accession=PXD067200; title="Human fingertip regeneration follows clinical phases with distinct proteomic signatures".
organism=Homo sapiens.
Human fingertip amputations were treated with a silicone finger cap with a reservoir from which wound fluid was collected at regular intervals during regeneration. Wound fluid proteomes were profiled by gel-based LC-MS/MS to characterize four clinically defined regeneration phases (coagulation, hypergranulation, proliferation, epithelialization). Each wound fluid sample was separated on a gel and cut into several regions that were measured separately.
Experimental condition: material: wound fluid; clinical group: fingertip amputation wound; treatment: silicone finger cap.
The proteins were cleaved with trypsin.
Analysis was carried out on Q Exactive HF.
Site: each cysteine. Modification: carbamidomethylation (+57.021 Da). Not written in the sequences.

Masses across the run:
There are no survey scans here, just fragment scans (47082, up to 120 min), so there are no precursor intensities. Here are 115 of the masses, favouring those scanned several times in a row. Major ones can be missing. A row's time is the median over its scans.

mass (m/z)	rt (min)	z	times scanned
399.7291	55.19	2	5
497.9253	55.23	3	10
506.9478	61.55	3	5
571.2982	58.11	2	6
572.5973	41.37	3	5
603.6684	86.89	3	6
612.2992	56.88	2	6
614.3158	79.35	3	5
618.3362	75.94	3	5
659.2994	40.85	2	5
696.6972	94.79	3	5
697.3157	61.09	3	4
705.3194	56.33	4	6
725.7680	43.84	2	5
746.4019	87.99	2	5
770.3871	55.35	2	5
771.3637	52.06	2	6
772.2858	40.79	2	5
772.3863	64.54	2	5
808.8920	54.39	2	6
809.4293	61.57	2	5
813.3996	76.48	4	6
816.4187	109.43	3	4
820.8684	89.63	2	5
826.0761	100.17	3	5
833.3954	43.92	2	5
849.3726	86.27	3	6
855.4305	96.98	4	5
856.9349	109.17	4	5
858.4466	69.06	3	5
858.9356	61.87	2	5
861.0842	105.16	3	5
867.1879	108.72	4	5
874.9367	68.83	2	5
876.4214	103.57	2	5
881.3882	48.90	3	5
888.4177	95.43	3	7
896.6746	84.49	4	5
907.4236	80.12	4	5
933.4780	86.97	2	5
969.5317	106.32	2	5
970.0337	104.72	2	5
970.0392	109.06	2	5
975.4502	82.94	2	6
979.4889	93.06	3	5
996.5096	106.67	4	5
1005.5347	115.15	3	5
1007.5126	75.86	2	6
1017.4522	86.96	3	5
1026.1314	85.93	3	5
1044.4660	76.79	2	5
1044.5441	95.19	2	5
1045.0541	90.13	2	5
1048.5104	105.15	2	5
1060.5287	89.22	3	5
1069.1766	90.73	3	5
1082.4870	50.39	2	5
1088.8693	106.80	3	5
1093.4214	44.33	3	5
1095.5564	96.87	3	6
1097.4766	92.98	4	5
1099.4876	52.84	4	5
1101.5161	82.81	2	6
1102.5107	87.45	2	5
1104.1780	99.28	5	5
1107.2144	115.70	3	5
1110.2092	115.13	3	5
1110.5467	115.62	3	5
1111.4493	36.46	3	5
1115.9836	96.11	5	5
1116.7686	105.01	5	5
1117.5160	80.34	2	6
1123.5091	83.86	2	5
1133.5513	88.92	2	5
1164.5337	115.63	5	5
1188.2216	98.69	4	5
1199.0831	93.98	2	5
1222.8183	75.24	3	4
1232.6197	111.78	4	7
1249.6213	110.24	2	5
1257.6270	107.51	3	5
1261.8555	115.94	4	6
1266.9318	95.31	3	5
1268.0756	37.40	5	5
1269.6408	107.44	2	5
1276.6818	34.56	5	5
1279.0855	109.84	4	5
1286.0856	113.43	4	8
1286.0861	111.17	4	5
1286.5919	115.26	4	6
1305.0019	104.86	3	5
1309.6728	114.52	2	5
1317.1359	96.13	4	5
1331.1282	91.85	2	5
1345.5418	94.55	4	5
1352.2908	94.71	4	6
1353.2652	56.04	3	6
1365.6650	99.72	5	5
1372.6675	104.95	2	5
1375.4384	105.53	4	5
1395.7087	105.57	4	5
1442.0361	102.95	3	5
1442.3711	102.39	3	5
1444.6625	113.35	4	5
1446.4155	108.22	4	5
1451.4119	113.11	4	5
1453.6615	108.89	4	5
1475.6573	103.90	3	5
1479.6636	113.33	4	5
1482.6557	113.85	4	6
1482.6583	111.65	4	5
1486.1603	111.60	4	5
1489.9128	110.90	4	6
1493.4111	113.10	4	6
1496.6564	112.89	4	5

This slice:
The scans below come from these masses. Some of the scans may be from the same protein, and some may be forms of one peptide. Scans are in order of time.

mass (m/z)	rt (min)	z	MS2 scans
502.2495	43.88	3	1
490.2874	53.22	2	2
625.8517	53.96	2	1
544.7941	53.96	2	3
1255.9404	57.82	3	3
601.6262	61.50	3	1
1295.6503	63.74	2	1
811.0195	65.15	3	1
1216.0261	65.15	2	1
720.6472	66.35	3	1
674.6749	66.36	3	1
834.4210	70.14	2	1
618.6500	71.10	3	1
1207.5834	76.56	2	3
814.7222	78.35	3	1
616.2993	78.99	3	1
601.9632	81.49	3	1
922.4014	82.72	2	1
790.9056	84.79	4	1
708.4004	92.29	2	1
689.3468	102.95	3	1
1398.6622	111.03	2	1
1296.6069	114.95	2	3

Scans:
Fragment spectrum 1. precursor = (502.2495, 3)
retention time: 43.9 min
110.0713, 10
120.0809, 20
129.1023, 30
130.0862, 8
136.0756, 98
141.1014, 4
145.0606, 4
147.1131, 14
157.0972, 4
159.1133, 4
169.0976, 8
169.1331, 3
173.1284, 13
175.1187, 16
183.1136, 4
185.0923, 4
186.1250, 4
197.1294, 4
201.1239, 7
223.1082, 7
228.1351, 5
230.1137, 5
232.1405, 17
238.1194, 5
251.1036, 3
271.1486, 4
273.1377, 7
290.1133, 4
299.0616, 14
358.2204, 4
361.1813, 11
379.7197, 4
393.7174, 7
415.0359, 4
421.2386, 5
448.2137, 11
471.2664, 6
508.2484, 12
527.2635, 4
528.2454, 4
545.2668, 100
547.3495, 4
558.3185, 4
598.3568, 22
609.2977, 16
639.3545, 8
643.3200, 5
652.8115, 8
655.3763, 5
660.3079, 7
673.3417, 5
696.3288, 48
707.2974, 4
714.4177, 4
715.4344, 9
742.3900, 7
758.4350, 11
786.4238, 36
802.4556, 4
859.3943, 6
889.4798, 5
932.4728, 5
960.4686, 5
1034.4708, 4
Match: no confident match

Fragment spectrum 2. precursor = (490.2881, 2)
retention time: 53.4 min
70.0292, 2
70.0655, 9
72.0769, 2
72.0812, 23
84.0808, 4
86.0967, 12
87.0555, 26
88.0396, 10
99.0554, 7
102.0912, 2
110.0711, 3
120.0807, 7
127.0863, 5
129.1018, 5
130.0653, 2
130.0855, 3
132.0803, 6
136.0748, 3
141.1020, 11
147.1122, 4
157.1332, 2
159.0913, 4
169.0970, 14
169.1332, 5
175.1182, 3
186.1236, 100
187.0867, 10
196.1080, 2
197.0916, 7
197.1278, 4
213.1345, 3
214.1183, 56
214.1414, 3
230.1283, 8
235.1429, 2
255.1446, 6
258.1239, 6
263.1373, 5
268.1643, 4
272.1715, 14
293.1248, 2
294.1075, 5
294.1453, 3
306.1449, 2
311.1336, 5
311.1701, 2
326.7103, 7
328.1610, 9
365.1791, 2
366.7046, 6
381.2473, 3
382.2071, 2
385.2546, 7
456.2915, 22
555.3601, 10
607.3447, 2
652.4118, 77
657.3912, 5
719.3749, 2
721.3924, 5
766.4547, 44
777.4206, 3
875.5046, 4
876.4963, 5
Match: NVNPVALPR
Assignment confidence: confident, 99%
Explained peaks:
  70.0655 immonium P
  72.0812 immonium V
  86.0967 immonium L/I
  87.0555 a1
  169.1332 int. PV-CO
  175.1182 y1
  186.1236 a2
  196.1080 b2-H2O
  197.0916 b2-NH3
  197.1278 int. PV
  214.1183 b2
  255.1446 y2-NH3
  268.1643 int. PVA
  272.1715 y2
  311.1336 b3-NH3
  311.1701 int. VNP
  326.7103 y6 2+
  328.1610 b3
  381.2473 int. PVAL
  382.2071 int. NPVA
  385.2546 y3
  456.2915 y4
  555.3601 y5
  652.4118 y6
  766.4547 y7

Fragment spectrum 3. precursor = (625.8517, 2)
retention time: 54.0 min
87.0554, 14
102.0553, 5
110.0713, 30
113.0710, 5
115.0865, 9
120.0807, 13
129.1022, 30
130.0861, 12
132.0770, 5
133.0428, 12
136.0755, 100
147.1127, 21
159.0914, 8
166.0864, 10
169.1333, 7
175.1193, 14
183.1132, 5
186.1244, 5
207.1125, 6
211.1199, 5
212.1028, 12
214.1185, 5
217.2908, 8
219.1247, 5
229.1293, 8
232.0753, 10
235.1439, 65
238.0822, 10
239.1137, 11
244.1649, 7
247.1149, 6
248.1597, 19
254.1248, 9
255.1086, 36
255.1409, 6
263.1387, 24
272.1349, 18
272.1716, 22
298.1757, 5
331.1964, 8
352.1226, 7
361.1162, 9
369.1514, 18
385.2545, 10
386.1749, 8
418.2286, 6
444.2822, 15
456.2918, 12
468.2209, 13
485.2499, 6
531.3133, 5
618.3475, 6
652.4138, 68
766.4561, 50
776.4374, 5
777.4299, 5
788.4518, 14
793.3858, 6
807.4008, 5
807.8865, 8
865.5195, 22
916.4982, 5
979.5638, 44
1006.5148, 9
Relative to scan 2, the neutral mass is about 271.13 Da heavier. Shared peaks include scan 2's y1, y2, y3, y4, y6 and y7. Moved by the same mass: scan 2's b2 to 485.2499 (b4 here).
Match: NR(cit)NVNPVALPR
Assignment confidence: probable, 90%
Explained peaks:
  87.0554 a1
  175.1193 y1
  254.1248 b2-H2O
  255.1086 b2-NH3
  255.1409 y2-NH3
  272.1349 b2
  272.1716 y2
  369.1514 b3-NH3
  385.2545 y3
  386.1749 b3
  456.2918 y4
  468.2209 b4-NH3
  485.2499 b4
  652.4138 y6
  766.4561 y7
  865.5195 y8
  979.5638 y9

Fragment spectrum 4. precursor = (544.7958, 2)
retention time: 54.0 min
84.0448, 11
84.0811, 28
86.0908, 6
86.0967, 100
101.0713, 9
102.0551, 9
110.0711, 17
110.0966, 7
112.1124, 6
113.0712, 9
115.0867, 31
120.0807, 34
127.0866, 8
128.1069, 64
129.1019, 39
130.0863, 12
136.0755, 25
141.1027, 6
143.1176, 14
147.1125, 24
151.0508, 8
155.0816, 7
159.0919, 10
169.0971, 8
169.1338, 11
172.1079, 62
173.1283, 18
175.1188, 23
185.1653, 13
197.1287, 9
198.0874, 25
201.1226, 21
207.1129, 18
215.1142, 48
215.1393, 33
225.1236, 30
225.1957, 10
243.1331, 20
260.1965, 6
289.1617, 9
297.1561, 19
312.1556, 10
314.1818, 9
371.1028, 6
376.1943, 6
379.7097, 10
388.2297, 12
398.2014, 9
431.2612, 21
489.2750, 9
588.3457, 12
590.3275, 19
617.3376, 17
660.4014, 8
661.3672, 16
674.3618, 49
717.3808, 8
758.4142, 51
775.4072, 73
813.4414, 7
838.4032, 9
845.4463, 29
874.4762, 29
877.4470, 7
Match: GR(cit)VTGWGNLK
Assignment confidence: probable, 90%
Explained peaks:
  84.0811 immonium K-NH3
  86.0967 immonium L/I
  129.1019 y1-H2O
  130.0863 y1-NH3
  147.1125 y1
  159.0919 immonium W
  198.0874 b2-NH3
  215.1142 b2
  260.1965 y2
  297.1561 b3-NH3
  314.1818 b3
  398.2014 b4-NH3
  431.2612 y4
  617.3376 y5
  674.3618 y6
  775.4072 y7
  874.4762 y8

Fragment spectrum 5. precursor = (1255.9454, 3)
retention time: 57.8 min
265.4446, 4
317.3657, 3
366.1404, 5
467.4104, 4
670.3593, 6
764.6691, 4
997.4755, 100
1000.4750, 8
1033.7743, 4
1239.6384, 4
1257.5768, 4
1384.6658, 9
Match: SGEENPASKPTPVQDVQGDGRWMSLHHRFVADSK as its M+3 isotope
Assignment confidence: possible, 60%
Also possible: anything else (possible, 40%)
Explained peaks:
  997.4755 b10

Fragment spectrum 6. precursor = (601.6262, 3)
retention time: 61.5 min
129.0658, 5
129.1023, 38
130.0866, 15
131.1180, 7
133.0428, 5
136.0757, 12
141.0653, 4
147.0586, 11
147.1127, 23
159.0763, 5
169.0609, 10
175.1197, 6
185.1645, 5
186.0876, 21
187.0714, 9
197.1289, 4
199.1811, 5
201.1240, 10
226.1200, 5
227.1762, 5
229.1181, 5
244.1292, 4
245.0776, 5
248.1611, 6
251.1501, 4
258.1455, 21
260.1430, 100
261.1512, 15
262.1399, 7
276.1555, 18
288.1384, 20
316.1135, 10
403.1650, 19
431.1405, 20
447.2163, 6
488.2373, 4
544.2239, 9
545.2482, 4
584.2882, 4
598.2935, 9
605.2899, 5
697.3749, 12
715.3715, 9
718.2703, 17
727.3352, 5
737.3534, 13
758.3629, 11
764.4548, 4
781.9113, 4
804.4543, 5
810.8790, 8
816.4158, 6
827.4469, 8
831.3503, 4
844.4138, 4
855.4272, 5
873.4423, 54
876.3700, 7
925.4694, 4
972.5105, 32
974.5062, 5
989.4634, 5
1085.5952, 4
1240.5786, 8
Match: (carb)-MLDAEDIVGTARPDEK
Assignment confidence: probable, 85%
Also possible: anything else (unlikely, 15%)
Explained peaks:
  129.1023 y1-H2O
  130.0866 y1-NH3
  141.0653 int. GT-H2O
  147.0586 a1
  147.1127 y1
  159.0763 int. GT
  187.0714 int. DA
  201.1240 int. LD-CO
  229.1181 int. LD
  245.0776 int. ED
  258.1455 y2-H2O
  260.1430 a2
  276.1555 y2
  288.1384 b2
  316.1135 int. DAE
  403.1650 b3
  431.1405 int. DAED
  488.2373 y4
  715.3715 y6
  718.2703 b6
  758.3629 y14 2+
  816.4158 y7
  831.3503 b7
  855.4272 y8-H2O
  873.4423 y8
  972.5105 y9
  1085.5952 y10

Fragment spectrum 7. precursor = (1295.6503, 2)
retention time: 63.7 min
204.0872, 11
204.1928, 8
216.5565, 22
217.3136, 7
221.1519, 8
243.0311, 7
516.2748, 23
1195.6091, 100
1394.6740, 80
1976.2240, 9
Match: HNEEANKKLMEALEPPLEEQQI
Assignment confidence: possible, 60%
Also possible: anything else (possible, 40%)
Explained peaks:
  1195.6091 b10

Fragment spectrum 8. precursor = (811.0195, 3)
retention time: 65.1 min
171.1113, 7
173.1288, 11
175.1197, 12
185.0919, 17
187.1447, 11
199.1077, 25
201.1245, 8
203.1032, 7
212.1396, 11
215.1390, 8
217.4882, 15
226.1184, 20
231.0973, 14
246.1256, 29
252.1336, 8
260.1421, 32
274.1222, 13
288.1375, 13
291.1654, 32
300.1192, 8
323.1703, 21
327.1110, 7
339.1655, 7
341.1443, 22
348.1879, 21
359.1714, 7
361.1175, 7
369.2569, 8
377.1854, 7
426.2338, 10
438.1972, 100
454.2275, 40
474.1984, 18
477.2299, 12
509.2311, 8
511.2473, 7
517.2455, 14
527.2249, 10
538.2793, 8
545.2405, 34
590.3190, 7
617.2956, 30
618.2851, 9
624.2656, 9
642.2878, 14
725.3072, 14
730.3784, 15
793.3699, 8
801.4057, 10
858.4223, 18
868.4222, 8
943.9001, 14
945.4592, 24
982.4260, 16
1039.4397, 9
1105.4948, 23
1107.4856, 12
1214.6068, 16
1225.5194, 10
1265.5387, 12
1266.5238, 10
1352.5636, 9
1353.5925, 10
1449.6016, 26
Match: (carb)-MLADAPPQDPSCCSGALYYGSK
Assignment confidence: likely, 75%
Also possible: anything else (unlikely, 25%)
Explained peaks:
  185.0919 int. PS
  226.1184 int. PQ
  260.1421 a2
  288.1375 b2
  291.1654 y3
  300.1192 int. DPS
  323.1703 int. PPQ
  341.1443 int. PQD
  348.1879 int. ALY
  359.1714 b3
  438.1972 int. PPQD
  454.2275 y4
  474.1984 b4
  517.2455 a5
  527.2249 b5-H2O
  545.2405 b5
  617.2956 y5
  624.2656 y11-H2O 2+
  642.2878 b6
  725.3072 y13 2+
  730.3784 y6
  801.4057 y7
  858.4223 y8
  943.9001 y17 2+
  945.4592 y9
  982.4260 b9
  1105.4948 y10
  1265.5387 y11
  1352.5636 y12
  1449.6016 y13

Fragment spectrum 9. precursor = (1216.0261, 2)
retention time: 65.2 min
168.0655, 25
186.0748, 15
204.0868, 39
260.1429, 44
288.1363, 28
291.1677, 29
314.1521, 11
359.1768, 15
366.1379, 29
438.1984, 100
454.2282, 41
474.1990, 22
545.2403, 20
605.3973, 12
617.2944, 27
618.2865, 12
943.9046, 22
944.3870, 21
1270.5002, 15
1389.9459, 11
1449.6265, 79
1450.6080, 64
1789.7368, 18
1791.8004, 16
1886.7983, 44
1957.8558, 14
Match: (carb)-MLADAPPQDPSCCSGALYYGSK
Assignment confidence: unlikely, 35%
Also possible: anything else (likely, 65%)
Explained peaks:
  260.1429 a2
  288.1363 b2
  291.1677 y3
  359.1768 b3
  438.1984 int. PPQD
  454.2282 y4
  474.1990 b4
  545.2403 b5
  617.2944 y5
  943.9046 y17 2+
  1449.6265 y13
  1789.7368 y16
  1886.7983 y17
  1957.8558 y18

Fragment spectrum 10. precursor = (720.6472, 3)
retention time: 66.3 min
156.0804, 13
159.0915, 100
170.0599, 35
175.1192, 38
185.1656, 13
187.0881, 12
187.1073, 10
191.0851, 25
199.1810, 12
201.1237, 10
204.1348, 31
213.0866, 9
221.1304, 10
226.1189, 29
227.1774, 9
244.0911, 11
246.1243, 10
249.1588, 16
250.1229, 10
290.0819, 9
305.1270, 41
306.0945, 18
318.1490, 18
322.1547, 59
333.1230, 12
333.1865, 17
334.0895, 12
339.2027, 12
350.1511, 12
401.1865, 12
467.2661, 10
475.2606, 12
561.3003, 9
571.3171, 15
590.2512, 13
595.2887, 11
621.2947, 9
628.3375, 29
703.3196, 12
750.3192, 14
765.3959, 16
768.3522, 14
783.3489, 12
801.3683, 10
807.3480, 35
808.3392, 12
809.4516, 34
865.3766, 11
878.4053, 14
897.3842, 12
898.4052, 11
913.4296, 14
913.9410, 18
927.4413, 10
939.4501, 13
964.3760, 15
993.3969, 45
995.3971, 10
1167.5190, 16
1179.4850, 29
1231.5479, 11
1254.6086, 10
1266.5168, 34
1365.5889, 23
Match: WYQM(ox)GIVSWGEGCDRDGK
Assignment confidence: confident, 99%
Explained peaks:
  159.0915 immonium W
  187.1073 y2-NH3
  204.1348 y2
  244.0911 int. GEG
  318.1490 int. M(ox)GI
  322.1547 a2
  333.1230 int. QM(ox)G
  350.1511 b2
  475.2606 y4
  590.2512 y10 2+
  750.3192 y6
  768.3522 y14 2+
  807.3480 y7
  897.3842 y16-NH3 2+
  993.3969 y9
  1167.5190 b9
  1179.4850 y10
  1266.5168 y11
  1365.5889 y12

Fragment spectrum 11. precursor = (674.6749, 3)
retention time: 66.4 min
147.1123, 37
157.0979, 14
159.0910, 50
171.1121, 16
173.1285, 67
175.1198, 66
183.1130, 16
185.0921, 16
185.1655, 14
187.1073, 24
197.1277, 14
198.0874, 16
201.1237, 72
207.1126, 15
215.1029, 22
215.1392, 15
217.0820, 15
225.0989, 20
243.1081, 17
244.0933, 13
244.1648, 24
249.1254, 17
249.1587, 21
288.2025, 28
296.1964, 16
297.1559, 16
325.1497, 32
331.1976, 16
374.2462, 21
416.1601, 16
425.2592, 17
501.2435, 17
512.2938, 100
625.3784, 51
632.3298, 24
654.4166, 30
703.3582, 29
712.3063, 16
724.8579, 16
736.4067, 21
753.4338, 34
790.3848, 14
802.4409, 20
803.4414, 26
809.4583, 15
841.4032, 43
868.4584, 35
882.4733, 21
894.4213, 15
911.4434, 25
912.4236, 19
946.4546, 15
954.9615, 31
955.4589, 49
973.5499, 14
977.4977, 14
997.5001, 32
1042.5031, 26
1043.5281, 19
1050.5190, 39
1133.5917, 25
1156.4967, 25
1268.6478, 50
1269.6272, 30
Match: no reliable match

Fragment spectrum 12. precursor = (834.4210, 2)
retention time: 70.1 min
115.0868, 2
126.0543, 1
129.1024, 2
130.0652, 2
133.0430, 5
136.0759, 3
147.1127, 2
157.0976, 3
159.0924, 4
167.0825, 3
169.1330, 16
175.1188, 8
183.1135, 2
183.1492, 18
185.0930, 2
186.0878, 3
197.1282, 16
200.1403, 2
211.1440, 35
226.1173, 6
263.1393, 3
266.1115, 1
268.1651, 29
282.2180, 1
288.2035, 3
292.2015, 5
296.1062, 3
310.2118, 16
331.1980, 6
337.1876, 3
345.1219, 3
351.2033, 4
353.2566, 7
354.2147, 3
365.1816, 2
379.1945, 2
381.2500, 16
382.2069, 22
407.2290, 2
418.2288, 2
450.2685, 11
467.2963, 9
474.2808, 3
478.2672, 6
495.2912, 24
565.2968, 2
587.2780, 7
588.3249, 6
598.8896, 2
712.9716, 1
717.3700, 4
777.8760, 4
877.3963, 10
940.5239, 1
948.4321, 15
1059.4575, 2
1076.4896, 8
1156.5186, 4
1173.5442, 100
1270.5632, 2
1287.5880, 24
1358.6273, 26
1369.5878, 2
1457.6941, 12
Match: LPVANPQACENWLR
Assignment confidence: confident, 99%
Explained peaks:
  133.0430 immonium C(cam)
  159.0924 immonium W
  169.1330 int. PV-CO
  175.1188 y1
  183.1492 a2
  186.0878 int. AN
  197.1282 int. PV
  211.1440 b2
  226.1173 int. PQ
  268.1651 int. PVA
  282.2180 a3
  288.2035 y2
  292.2015 b3-H2O
  310.2118 b3
  353.2566 a4
  381.2500 b4
  382.2069 int. PVAN
  467.2963 a5
  474.2808 y3
  478.2672 b5-NH3
  495.2912 b5
  587.2780 y9 2+
  588.3249 y4
  717.3700 y5
  777.8760 y13 2+
  877.3963 y6
  948.4321 y7
  1059.4575 y8-NH3
  1076.4896 y8
  1156.5186 y9-NH3
  1173.5442 y9
  1270.5632 y10-NH3
  1287.5880 y10
  1358.6273 y11
  1457.6941 y12
Looks chimeric with: SPCYGYQWVSEEHEEAHHTAYLVFSPSK, 4+, precursor 835.38. Ions: y1 147.1127, b2 185.0930, y3 331.1980, b3 345.1219, y4 418.2288, y5 565.2968

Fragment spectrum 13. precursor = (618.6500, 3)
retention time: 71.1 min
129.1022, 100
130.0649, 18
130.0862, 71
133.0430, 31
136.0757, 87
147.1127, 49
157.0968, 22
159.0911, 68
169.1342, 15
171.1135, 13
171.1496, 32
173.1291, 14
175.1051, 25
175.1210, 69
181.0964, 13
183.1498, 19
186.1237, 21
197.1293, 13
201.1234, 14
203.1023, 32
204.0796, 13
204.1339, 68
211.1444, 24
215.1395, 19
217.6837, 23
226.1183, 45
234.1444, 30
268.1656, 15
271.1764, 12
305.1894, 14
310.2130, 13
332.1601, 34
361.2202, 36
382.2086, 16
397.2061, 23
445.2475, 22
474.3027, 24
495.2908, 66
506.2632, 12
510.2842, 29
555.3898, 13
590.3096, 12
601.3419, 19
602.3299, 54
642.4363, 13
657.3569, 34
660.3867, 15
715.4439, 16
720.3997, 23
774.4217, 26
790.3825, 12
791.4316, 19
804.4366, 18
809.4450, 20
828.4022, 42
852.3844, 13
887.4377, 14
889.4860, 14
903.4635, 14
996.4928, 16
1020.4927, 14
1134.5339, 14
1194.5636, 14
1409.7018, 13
Compared with scan 12, this peptide measures about 186.10 Da heavier. Recurring here: that scan's b2, b3 and b5. Moved by the same mass: scan 12's y1 to 361.2202 (y3 here), y2 to 474.3027 (y4 here), y3 to 660.3867 (y5 here), y4 to 774.4217 (y6 here), y5 to 903.4635 (y7 here).
Match: LPVANPQACENWLR(cit)GK
Assignment confidence: probable, 90%
Explained peaks:
  129.1022 y1-H2O
  130.0862 y1-NH3
  133.0430 immonium C(cam)
  147.1127 y1
  159.0911 immonium W
  183.1498 a2
  186.1237 y2-H2O
  204.1339 y2
  211.1444 b2
  268.1656 int. PVA
  310.2130 b3
  361.2202 y3
  382.2086 int. PVAN
  474.3027 y4
  495.2908 b5
  660.3867 y5
  720.3997 b7
  774.4217 y6
  791.4316 b8
  903.4635 y7
  1134.5339 y9
  1194.5636 b11

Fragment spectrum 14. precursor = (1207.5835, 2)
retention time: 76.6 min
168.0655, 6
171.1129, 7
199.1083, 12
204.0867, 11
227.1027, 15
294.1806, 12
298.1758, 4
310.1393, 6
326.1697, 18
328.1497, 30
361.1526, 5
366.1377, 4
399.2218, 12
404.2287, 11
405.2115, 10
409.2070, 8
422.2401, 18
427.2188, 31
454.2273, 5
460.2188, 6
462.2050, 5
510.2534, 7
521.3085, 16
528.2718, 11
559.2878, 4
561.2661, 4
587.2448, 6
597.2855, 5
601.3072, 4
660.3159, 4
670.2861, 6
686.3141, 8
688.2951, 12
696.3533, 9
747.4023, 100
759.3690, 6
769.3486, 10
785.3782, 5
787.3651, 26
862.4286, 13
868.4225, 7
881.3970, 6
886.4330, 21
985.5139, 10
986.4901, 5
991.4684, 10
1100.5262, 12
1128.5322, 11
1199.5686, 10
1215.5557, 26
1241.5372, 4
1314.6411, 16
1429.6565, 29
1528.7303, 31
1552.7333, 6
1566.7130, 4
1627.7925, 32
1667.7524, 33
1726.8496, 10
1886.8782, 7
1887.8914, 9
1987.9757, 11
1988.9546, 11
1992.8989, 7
Match: TPEVTCVVVDVSHEDPEVQFK
Assignment confidence: confident, 99%
Explained peaks:
  171.1129 a2
  199.1083 b2
  227.1027 int. PE
  294.1806 y2
  310.1393 b3-H2O
  326.1697 int. PEV
  328.1497 b3
  361.1526 int. VTC
  399.2218 a4
  404.2287 y3-H2O
  405.2115 y3-NH3
  409.2070 b4-H2O
  422.2401 y3
  427.2188 b4
  454.2273 int. PEVQ
  460.2188 int. VTCV
  510.2534 b5-H2O
  521.3085 y4
  528.2718 b5
  587.2448 int. PEVTC
  670.2861 b6-H2O
  686.3141 int. PEVTCV
  688.2951 b6
  747.4023 y6
  759.3690 a7
  769.3486 b7-H2O
  787.3651 b7
  862.4286 y7
  868.4225 b8-H2O
  886.4330 b8
  985.5139 b9
  991.4684 y8
  1100.5262 b10
  1128.5322 y9
  1215.5557 y10
  1314.6411 y11
  1429.6565 y12
  1528.7303 y13
  1552.7333 b14
  1627.7925 y14
  1667.7524 b15
  1726.8496 y15
  1886.8782 y16
  1887.8914 y16 iso1
  1992.8989 b18

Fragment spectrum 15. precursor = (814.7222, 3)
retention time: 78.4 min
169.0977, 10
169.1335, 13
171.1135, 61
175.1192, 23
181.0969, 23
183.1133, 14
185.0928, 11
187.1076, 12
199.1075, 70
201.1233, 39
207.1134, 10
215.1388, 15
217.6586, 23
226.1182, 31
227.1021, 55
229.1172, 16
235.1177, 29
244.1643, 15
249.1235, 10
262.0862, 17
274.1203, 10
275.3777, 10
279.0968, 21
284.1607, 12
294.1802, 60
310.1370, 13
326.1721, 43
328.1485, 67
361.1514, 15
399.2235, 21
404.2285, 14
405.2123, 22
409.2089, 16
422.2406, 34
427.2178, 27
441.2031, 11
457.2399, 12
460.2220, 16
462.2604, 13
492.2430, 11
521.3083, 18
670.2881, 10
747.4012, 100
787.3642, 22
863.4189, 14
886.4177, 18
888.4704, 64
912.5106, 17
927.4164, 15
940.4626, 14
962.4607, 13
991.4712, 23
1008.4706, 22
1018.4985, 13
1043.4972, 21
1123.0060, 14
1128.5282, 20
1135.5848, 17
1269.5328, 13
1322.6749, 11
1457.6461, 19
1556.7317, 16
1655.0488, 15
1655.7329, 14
Compared with scan 14, this peptide measures about 27.99 Da heavier. Recurring here: that scan's b4, b7, y2, y3, y4, y6, y8 and y9. Shifted by that mass: scan 14's y12 to 1457.6461, y13 to 1556.7317.
Match: TPEVTCVVVDVS(fo)HEDPEVQFK
Assignment confidence: probable, 85%
Also possible: anything else (unlikely, 15%)
Explained peaks:
  171.1135 a2
  181.0969 b2-H2O
  183.1133 int. VT-H2O
  199.1075 b2
  201.1233 int. VT
  227.1021 int. PE
  229.1172 int. EV
  262.0862 int. TC
  294.1802 y2
  310.1370 b3-H2O
  326.1721 int. PEV
  328.1485 b3
  361.1514 int. VTC
  399.2235 a4
  404.2285 y3-H2O
  405.2123 y3-NH3
  409.2089 b4-H2O
  422.2406 y3
  427.2178 b4
  460.2220 int. VTCV
  521.3083 y4
  670.2881 b6-H2O
  747.4012 y6
  787.3642 b7
  991.4712 y8
  1008.4706 y17 2+
  1128.5282 y9
  1457.6461 y12
  1556.7317 y13

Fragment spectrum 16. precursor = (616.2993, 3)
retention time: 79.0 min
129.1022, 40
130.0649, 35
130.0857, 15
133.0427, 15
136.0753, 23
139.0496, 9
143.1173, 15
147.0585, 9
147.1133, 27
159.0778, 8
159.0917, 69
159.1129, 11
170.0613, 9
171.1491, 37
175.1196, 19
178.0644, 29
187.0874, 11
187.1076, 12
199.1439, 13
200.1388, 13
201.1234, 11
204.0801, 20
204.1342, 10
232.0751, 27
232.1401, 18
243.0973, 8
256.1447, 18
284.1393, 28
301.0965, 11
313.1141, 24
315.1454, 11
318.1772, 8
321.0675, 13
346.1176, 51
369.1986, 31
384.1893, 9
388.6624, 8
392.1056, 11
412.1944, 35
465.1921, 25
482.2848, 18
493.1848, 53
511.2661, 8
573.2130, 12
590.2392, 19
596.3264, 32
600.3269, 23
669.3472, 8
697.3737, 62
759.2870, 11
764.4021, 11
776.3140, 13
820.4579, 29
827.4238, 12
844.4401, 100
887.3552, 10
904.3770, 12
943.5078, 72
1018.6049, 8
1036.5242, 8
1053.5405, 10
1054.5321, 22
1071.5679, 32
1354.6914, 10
Match: (carb)-MGNFPWQVFTNIHGR
Assignment confidence: probable, 90%
Explained peaks:
  147.0585 a1
  159.0917 immonium W
  175.1196 y1
  204.0801 a2
  232.0751 b2
  232.1401 y2
  256.1447 int. PW-CO
  284.1393 int. PW
  315.1454 int. WQ
  346.1176 b3
  369.1986 y3
  412.1944 int. PWQ
  465.1921 a4
  482.2848 y4
  493.1848 b4
  511.2661 int. PWQV
  573.2130 b5-NH3
  590.2392 b5
  596.3264 y5
  669.3472 y11-NH3 2+
  697.3737 y6
  759.2870 b6-NH3
  776.3140 b6
  844.4401 y7
  887.3552 b7-NH3
  904.3770 b7
  943.5078 y8
  1054.5321 y9-NH3
  1071.5679 y9
  1354.6914 y11

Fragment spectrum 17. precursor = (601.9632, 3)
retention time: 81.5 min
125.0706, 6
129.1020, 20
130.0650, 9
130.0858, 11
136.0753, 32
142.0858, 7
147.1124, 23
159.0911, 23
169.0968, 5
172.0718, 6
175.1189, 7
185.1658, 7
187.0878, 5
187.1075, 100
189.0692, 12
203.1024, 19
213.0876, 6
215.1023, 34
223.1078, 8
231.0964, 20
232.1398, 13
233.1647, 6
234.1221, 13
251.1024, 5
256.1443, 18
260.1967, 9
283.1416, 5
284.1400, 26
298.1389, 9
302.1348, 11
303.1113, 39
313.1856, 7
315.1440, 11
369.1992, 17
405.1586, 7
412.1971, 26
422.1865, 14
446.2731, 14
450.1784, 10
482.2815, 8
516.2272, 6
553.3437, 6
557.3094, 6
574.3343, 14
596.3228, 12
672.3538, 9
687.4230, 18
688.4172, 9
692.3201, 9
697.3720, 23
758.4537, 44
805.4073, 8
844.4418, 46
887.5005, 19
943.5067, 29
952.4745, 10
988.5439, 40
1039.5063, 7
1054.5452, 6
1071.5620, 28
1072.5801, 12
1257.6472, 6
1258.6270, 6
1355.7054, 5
Compared with scan 16, this peptide measures about 43.01 Da lighter. The peaks in common include that scan's y2, y3, y4, y5, y6, y7, y8 and y9. Shifted by that mass: that scan's b2 to 189.0692, b3 to 303.1113, b4 to 450.1784.
Match: MGNFPWQVFTNIHGR
Assignment confidence: confident, 99%
Explained peaks:
  159.0911 immonium W
  175.1189 y1
  189.0692 b2
  232.1398 y2
  303.1113 b3
  369.1992 y3
  412.1971 int. PWQ
  422.1865 a4
  450.1784 b4
  482.2815 y4
  596.3228 y5
  697.3720 y6
  844.4418 y7
  943.5067 y8
  1054.5452 y9-NH3
  1071.5620 y9
  1257.6472 y10
Looks chimeric with: DVTEAIQWIK, 2+, precursor 601.82. Ions: y1 147.1124, b2 215.1023, y2 260.1967, y3 446.2731, b5 516.2272, y4 574.3343, y6 758.4537, y7 887.5005, y8 988.5439

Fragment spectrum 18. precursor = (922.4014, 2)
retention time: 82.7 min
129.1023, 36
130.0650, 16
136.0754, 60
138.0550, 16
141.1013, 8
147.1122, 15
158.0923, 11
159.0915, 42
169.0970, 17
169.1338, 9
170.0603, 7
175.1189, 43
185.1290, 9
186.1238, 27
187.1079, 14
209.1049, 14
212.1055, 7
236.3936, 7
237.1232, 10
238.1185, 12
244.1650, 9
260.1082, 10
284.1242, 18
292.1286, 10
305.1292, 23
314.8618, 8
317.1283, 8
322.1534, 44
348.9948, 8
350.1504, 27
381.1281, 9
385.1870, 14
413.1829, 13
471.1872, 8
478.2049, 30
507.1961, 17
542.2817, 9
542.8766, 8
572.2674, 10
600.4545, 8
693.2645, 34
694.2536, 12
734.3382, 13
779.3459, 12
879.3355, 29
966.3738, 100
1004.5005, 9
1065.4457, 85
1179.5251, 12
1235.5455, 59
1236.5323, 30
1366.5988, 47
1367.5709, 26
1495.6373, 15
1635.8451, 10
Match: WYQMGIVSWGEGCDR
Assignment confidence: confident, 99%
Explained peaks:
  136.0754 immonium Y
  158.0923 y1-NH3
  159.0915 immonium W
  169.0970 int. VS-H2O
  175.1189 y1
  187.1079 int. VS
  260.1082 int. QM
  292.1286 int. YQ
  317.1283 int. QMG
  322.1534 a2
  350.1504 b2
  478.2049 b3
  507.1961 y4
  693.2645 y6
  779.3459 b6
  879.3355 y7
  966.3738 y8
  1065.4457 y9
  1235.5455 y11
  1366.5988 y12

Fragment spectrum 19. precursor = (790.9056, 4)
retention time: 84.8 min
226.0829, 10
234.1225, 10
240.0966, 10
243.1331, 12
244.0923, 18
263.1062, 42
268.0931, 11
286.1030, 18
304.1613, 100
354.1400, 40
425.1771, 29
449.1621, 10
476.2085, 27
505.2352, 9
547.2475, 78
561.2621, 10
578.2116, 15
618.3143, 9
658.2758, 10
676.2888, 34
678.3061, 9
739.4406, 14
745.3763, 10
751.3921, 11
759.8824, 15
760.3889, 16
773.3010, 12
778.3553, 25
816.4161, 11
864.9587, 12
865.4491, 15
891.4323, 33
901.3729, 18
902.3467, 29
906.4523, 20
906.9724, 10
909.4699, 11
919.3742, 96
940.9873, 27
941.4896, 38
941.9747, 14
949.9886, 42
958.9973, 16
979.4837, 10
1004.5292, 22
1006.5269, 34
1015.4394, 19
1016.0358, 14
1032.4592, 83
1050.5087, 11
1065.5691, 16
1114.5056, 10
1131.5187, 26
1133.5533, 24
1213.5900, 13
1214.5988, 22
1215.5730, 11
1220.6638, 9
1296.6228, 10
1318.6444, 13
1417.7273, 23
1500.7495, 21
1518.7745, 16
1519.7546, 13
Match: (carb)-SILQMSLDHHIVTPLTSLVIENEAGDER
Assignment confidence: unlikely, 25%
Also possible: anything else (likely, 75%)
Explained peaks:
  226.0829 int. EN-H2O
  243.1331 int. IE
  244.0923 int. EN
  304.1613 y2
  476.2085 y4
  547.2475 y5
  658.2758 y6-H2O
  676.2888 y6
  759.8824 b13 2+
  760.3889 b13 2+ iso1
  773.3010 y7-NH3
  864.9587 b15 2+
  901.3729 y8-H2O
  902.3467 y8-NH3
  906.9724 b16-NH3 2+
  919.3742 y8
  949.9886 b17-H2O 2+
  958.9973 b17 2+
  1006.5269 b18-H2O 2+
  1015.4394 y9-NH3
  1032.4592 y9
  1050.5087 b9-H2O
  1114.5056 y10-NH3
  1131.5187 y10
  1318.6444 b11
  1417.7273 b12
  1500.7495 b13-H2O
  1518.7745 b13

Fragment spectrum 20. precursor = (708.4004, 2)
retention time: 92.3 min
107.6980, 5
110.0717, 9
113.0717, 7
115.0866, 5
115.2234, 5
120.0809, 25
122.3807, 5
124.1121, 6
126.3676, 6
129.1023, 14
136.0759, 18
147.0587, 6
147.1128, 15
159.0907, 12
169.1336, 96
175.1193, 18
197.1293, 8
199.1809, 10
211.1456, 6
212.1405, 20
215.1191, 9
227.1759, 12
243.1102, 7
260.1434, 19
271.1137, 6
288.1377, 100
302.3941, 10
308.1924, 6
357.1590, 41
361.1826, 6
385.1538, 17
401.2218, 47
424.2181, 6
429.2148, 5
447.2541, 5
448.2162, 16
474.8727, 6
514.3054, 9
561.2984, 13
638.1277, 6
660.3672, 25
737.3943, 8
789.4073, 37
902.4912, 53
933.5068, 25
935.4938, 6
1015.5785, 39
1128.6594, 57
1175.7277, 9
Match: (carb)-LMLLLEVISGER
Assignment confidence: likely, 65%
Also possible: anything else (unlikely, 35%)
Explained peaks:
  129.1023 a1
  175.1193 y1
  199.1809 int. LL-CO
  227.1759 int. LL
  260.1434 a2
  288.1377 b2
  361.1826 y3
  401.2218 b3
  448.2162 y4
  514.3054 b4
  561.2984 y5
  660.3672 y6
  789.4073 y7
  902.4912 y8
  1015.5785 y9
  1128.6594 y10

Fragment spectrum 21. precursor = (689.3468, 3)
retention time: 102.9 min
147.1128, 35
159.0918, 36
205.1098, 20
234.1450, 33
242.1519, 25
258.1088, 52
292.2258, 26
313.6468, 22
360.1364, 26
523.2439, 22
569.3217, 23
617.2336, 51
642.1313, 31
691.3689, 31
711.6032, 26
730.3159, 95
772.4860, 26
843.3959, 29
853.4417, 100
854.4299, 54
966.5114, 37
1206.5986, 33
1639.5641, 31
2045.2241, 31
Match: (carb)-NMAEQIIQEIYSQIQSK
Assignment confidence: probable, 85%
Also possible: anything else (unlikely, 15%)
Explained peaks:
  147.1128 y1
  234.1450 y2
  242.1519 int. QI
  258.1088 int. EQ
  360.1364 b3
  617.2336 b5
  730.3159 b6
  843.3959 b7
  853.4417 y7
  966.5114 y8
  1206.5986 y10-NH3

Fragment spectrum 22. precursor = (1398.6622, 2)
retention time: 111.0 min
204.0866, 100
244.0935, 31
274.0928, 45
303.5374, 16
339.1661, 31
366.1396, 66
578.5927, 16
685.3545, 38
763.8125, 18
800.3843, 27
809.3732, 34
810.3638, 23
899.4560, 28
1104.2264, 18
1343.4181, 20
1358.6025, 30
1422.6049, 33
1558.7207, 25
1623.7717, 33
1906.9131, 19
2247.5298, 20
Match: ENIQDNISLFSLGM(ox)GFDVDYDFLK
Assignment confidence: possible, 60%
Also possible: anything else (possible, 40%)
Explained peaks:
  244.0935 b2
  339.1661 b3-H2O
  685.3545 y5
  800.3843 y6
  809.3732 b7-H2O
  810.3638 b7-NH3
  899.4560 y7
  1422.6049 y12

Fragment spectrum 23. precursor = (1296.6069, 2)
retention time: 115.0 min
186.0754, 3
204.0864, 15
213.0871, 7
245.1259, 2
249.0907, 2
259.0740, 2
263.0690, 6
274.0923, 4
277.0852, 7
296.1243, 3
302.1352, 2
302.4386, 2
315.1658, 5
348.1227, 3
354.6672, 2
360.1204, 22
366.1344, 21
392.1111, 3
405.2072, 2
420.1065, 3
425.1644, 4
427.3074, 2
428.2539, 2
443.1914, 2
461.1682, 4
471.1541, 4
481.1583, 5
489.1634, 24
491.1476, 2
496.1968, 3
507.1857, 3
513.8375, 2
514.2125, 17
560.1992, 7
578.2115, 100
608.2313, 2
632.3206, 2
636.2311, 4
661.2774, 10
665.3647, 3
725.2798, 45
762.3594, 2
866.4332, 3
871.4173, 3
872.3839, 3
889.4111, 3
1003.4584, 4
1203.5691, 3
Match: NSLLGM(ox)EGANSIFSGFLLFPDM(ox)EA
Assignment confidence: probable, 90%
Explained peaks:
  213.0871 int. PD
  249.0907 int. M(ox)E-CO
  259.0740 int. M(ox)E-H2O
  263.0690 int. DM(ox)
  277.0852 int. M(ox)E
  302.1352 y3-CH4SO
  315.1658 b3
  348.1227 y3-H2O
  360.1204 int. PDM(ox)
  366.1344 y3
  392.1111 int. DM(ox)E
  428.2539 b4
  481.1583 y4
  489.1634 int. PDM(ox)E
  514.2125 y5-CH4SO
  560.1992 y5-H2O
  578.2115 y5
  725.2798 y6
  872.3839 b9-NH3
  889.4111 b9
  1003.4584 b10
  1203.5691 b12

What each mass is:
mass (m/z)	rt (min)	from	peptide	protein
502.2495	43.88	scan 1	unassigned	-
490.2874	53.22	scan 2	NVNPVALPR	CTSG
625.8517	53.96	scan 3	NR(cit)NVNPVALPR	CTSG
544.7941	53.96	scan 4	GR(cit)VTGWGNLK	F2
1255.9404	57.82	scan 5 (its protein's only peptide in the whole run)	SGEENPASKPTPVQDVQGDGRWMSLHHRFVADSK as its M+3 isotope (uncertain)	PAFAH1B3, if the peptide is right (rests on one peptide)
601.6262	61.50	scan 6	(carb)-MLDAEDIVGTARPDEK	ACTN1
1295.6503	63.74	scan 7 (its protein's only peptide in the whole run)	HNEEANKKLMEALEPPLEEQQI (uncertain)	CHAMP1, if the peptide is right (rests on one peptide)
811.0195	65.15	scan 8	(carb)-MLADAPPQDPSCCSGALYYGSK (uncertain)	ITIH2, if the peptide is right
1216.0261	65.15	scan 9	(carb)-MLADAPPQDPSCCSGALYYGSK (only a guess)	ITIH2, if the peptide is right
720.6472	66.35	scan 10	WYQM(ox)GIVSWGEGCDRDGK	F2
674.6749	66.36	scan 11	unassigned	-
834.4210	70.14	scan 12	LPVANPQACENWLR	C1R
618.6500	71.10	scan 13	LPVANPQACENWLR(cit)GK	C1R
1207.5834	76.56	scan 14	TPEVTCVVVDVSHEDPEVQFK	IGHG3
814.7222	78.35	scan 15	TPEVTCVVVDVS(fo)HEDPEVQFK	IGHG3
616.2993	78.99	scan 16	(carb)-MGNFPWQVFTNIHGR	C1R
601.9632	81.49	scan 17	MGNFPWQVFTNIHGR	C1R
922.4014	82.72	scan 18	WYQMGIVSWGEGCDR	F2
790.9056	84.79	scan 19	(carb)-SILQMSLDHHIVTPLTSLVIENEAGDER (only a guess)	ITIH2, if the peptide is right
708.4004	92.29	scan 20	(carb)-LMLLLEVISGER (uncertain)	ACTN1 (or a close relative), if the peptide is right
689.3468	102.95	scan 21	(carb)-NMAEQIIQEIYSQIQSK	TKT
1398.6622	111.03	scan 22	ENIQDNISLFSLGM(ox)GFDVDYDFLK (uncertain)	ITIH2, if the peptide is right
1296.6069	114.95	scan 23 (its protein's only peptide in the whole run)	NSLLGM(ox)EGANSIFSGFLLFPDM(ox)EA	C1QB (rests on one peptide)

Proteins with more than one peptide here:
- Scans 2 and 3: 2 peptides of Cathepsin G (CTSG, P08311). These scans cover residues 121-131 of its 255 residues.
- Scans 4, 10 and 18: 3 peptides of Prothrombin (F2, P00734). These scans cover residues 499-508 and 582-599 of its 622 residues.
- Scans 12, 13, 16 and 17: 3 peptides of Complement C1r subcomponent (C1R, P00736). These scans cover residues 472-486 and 612-627 of its 705 residues.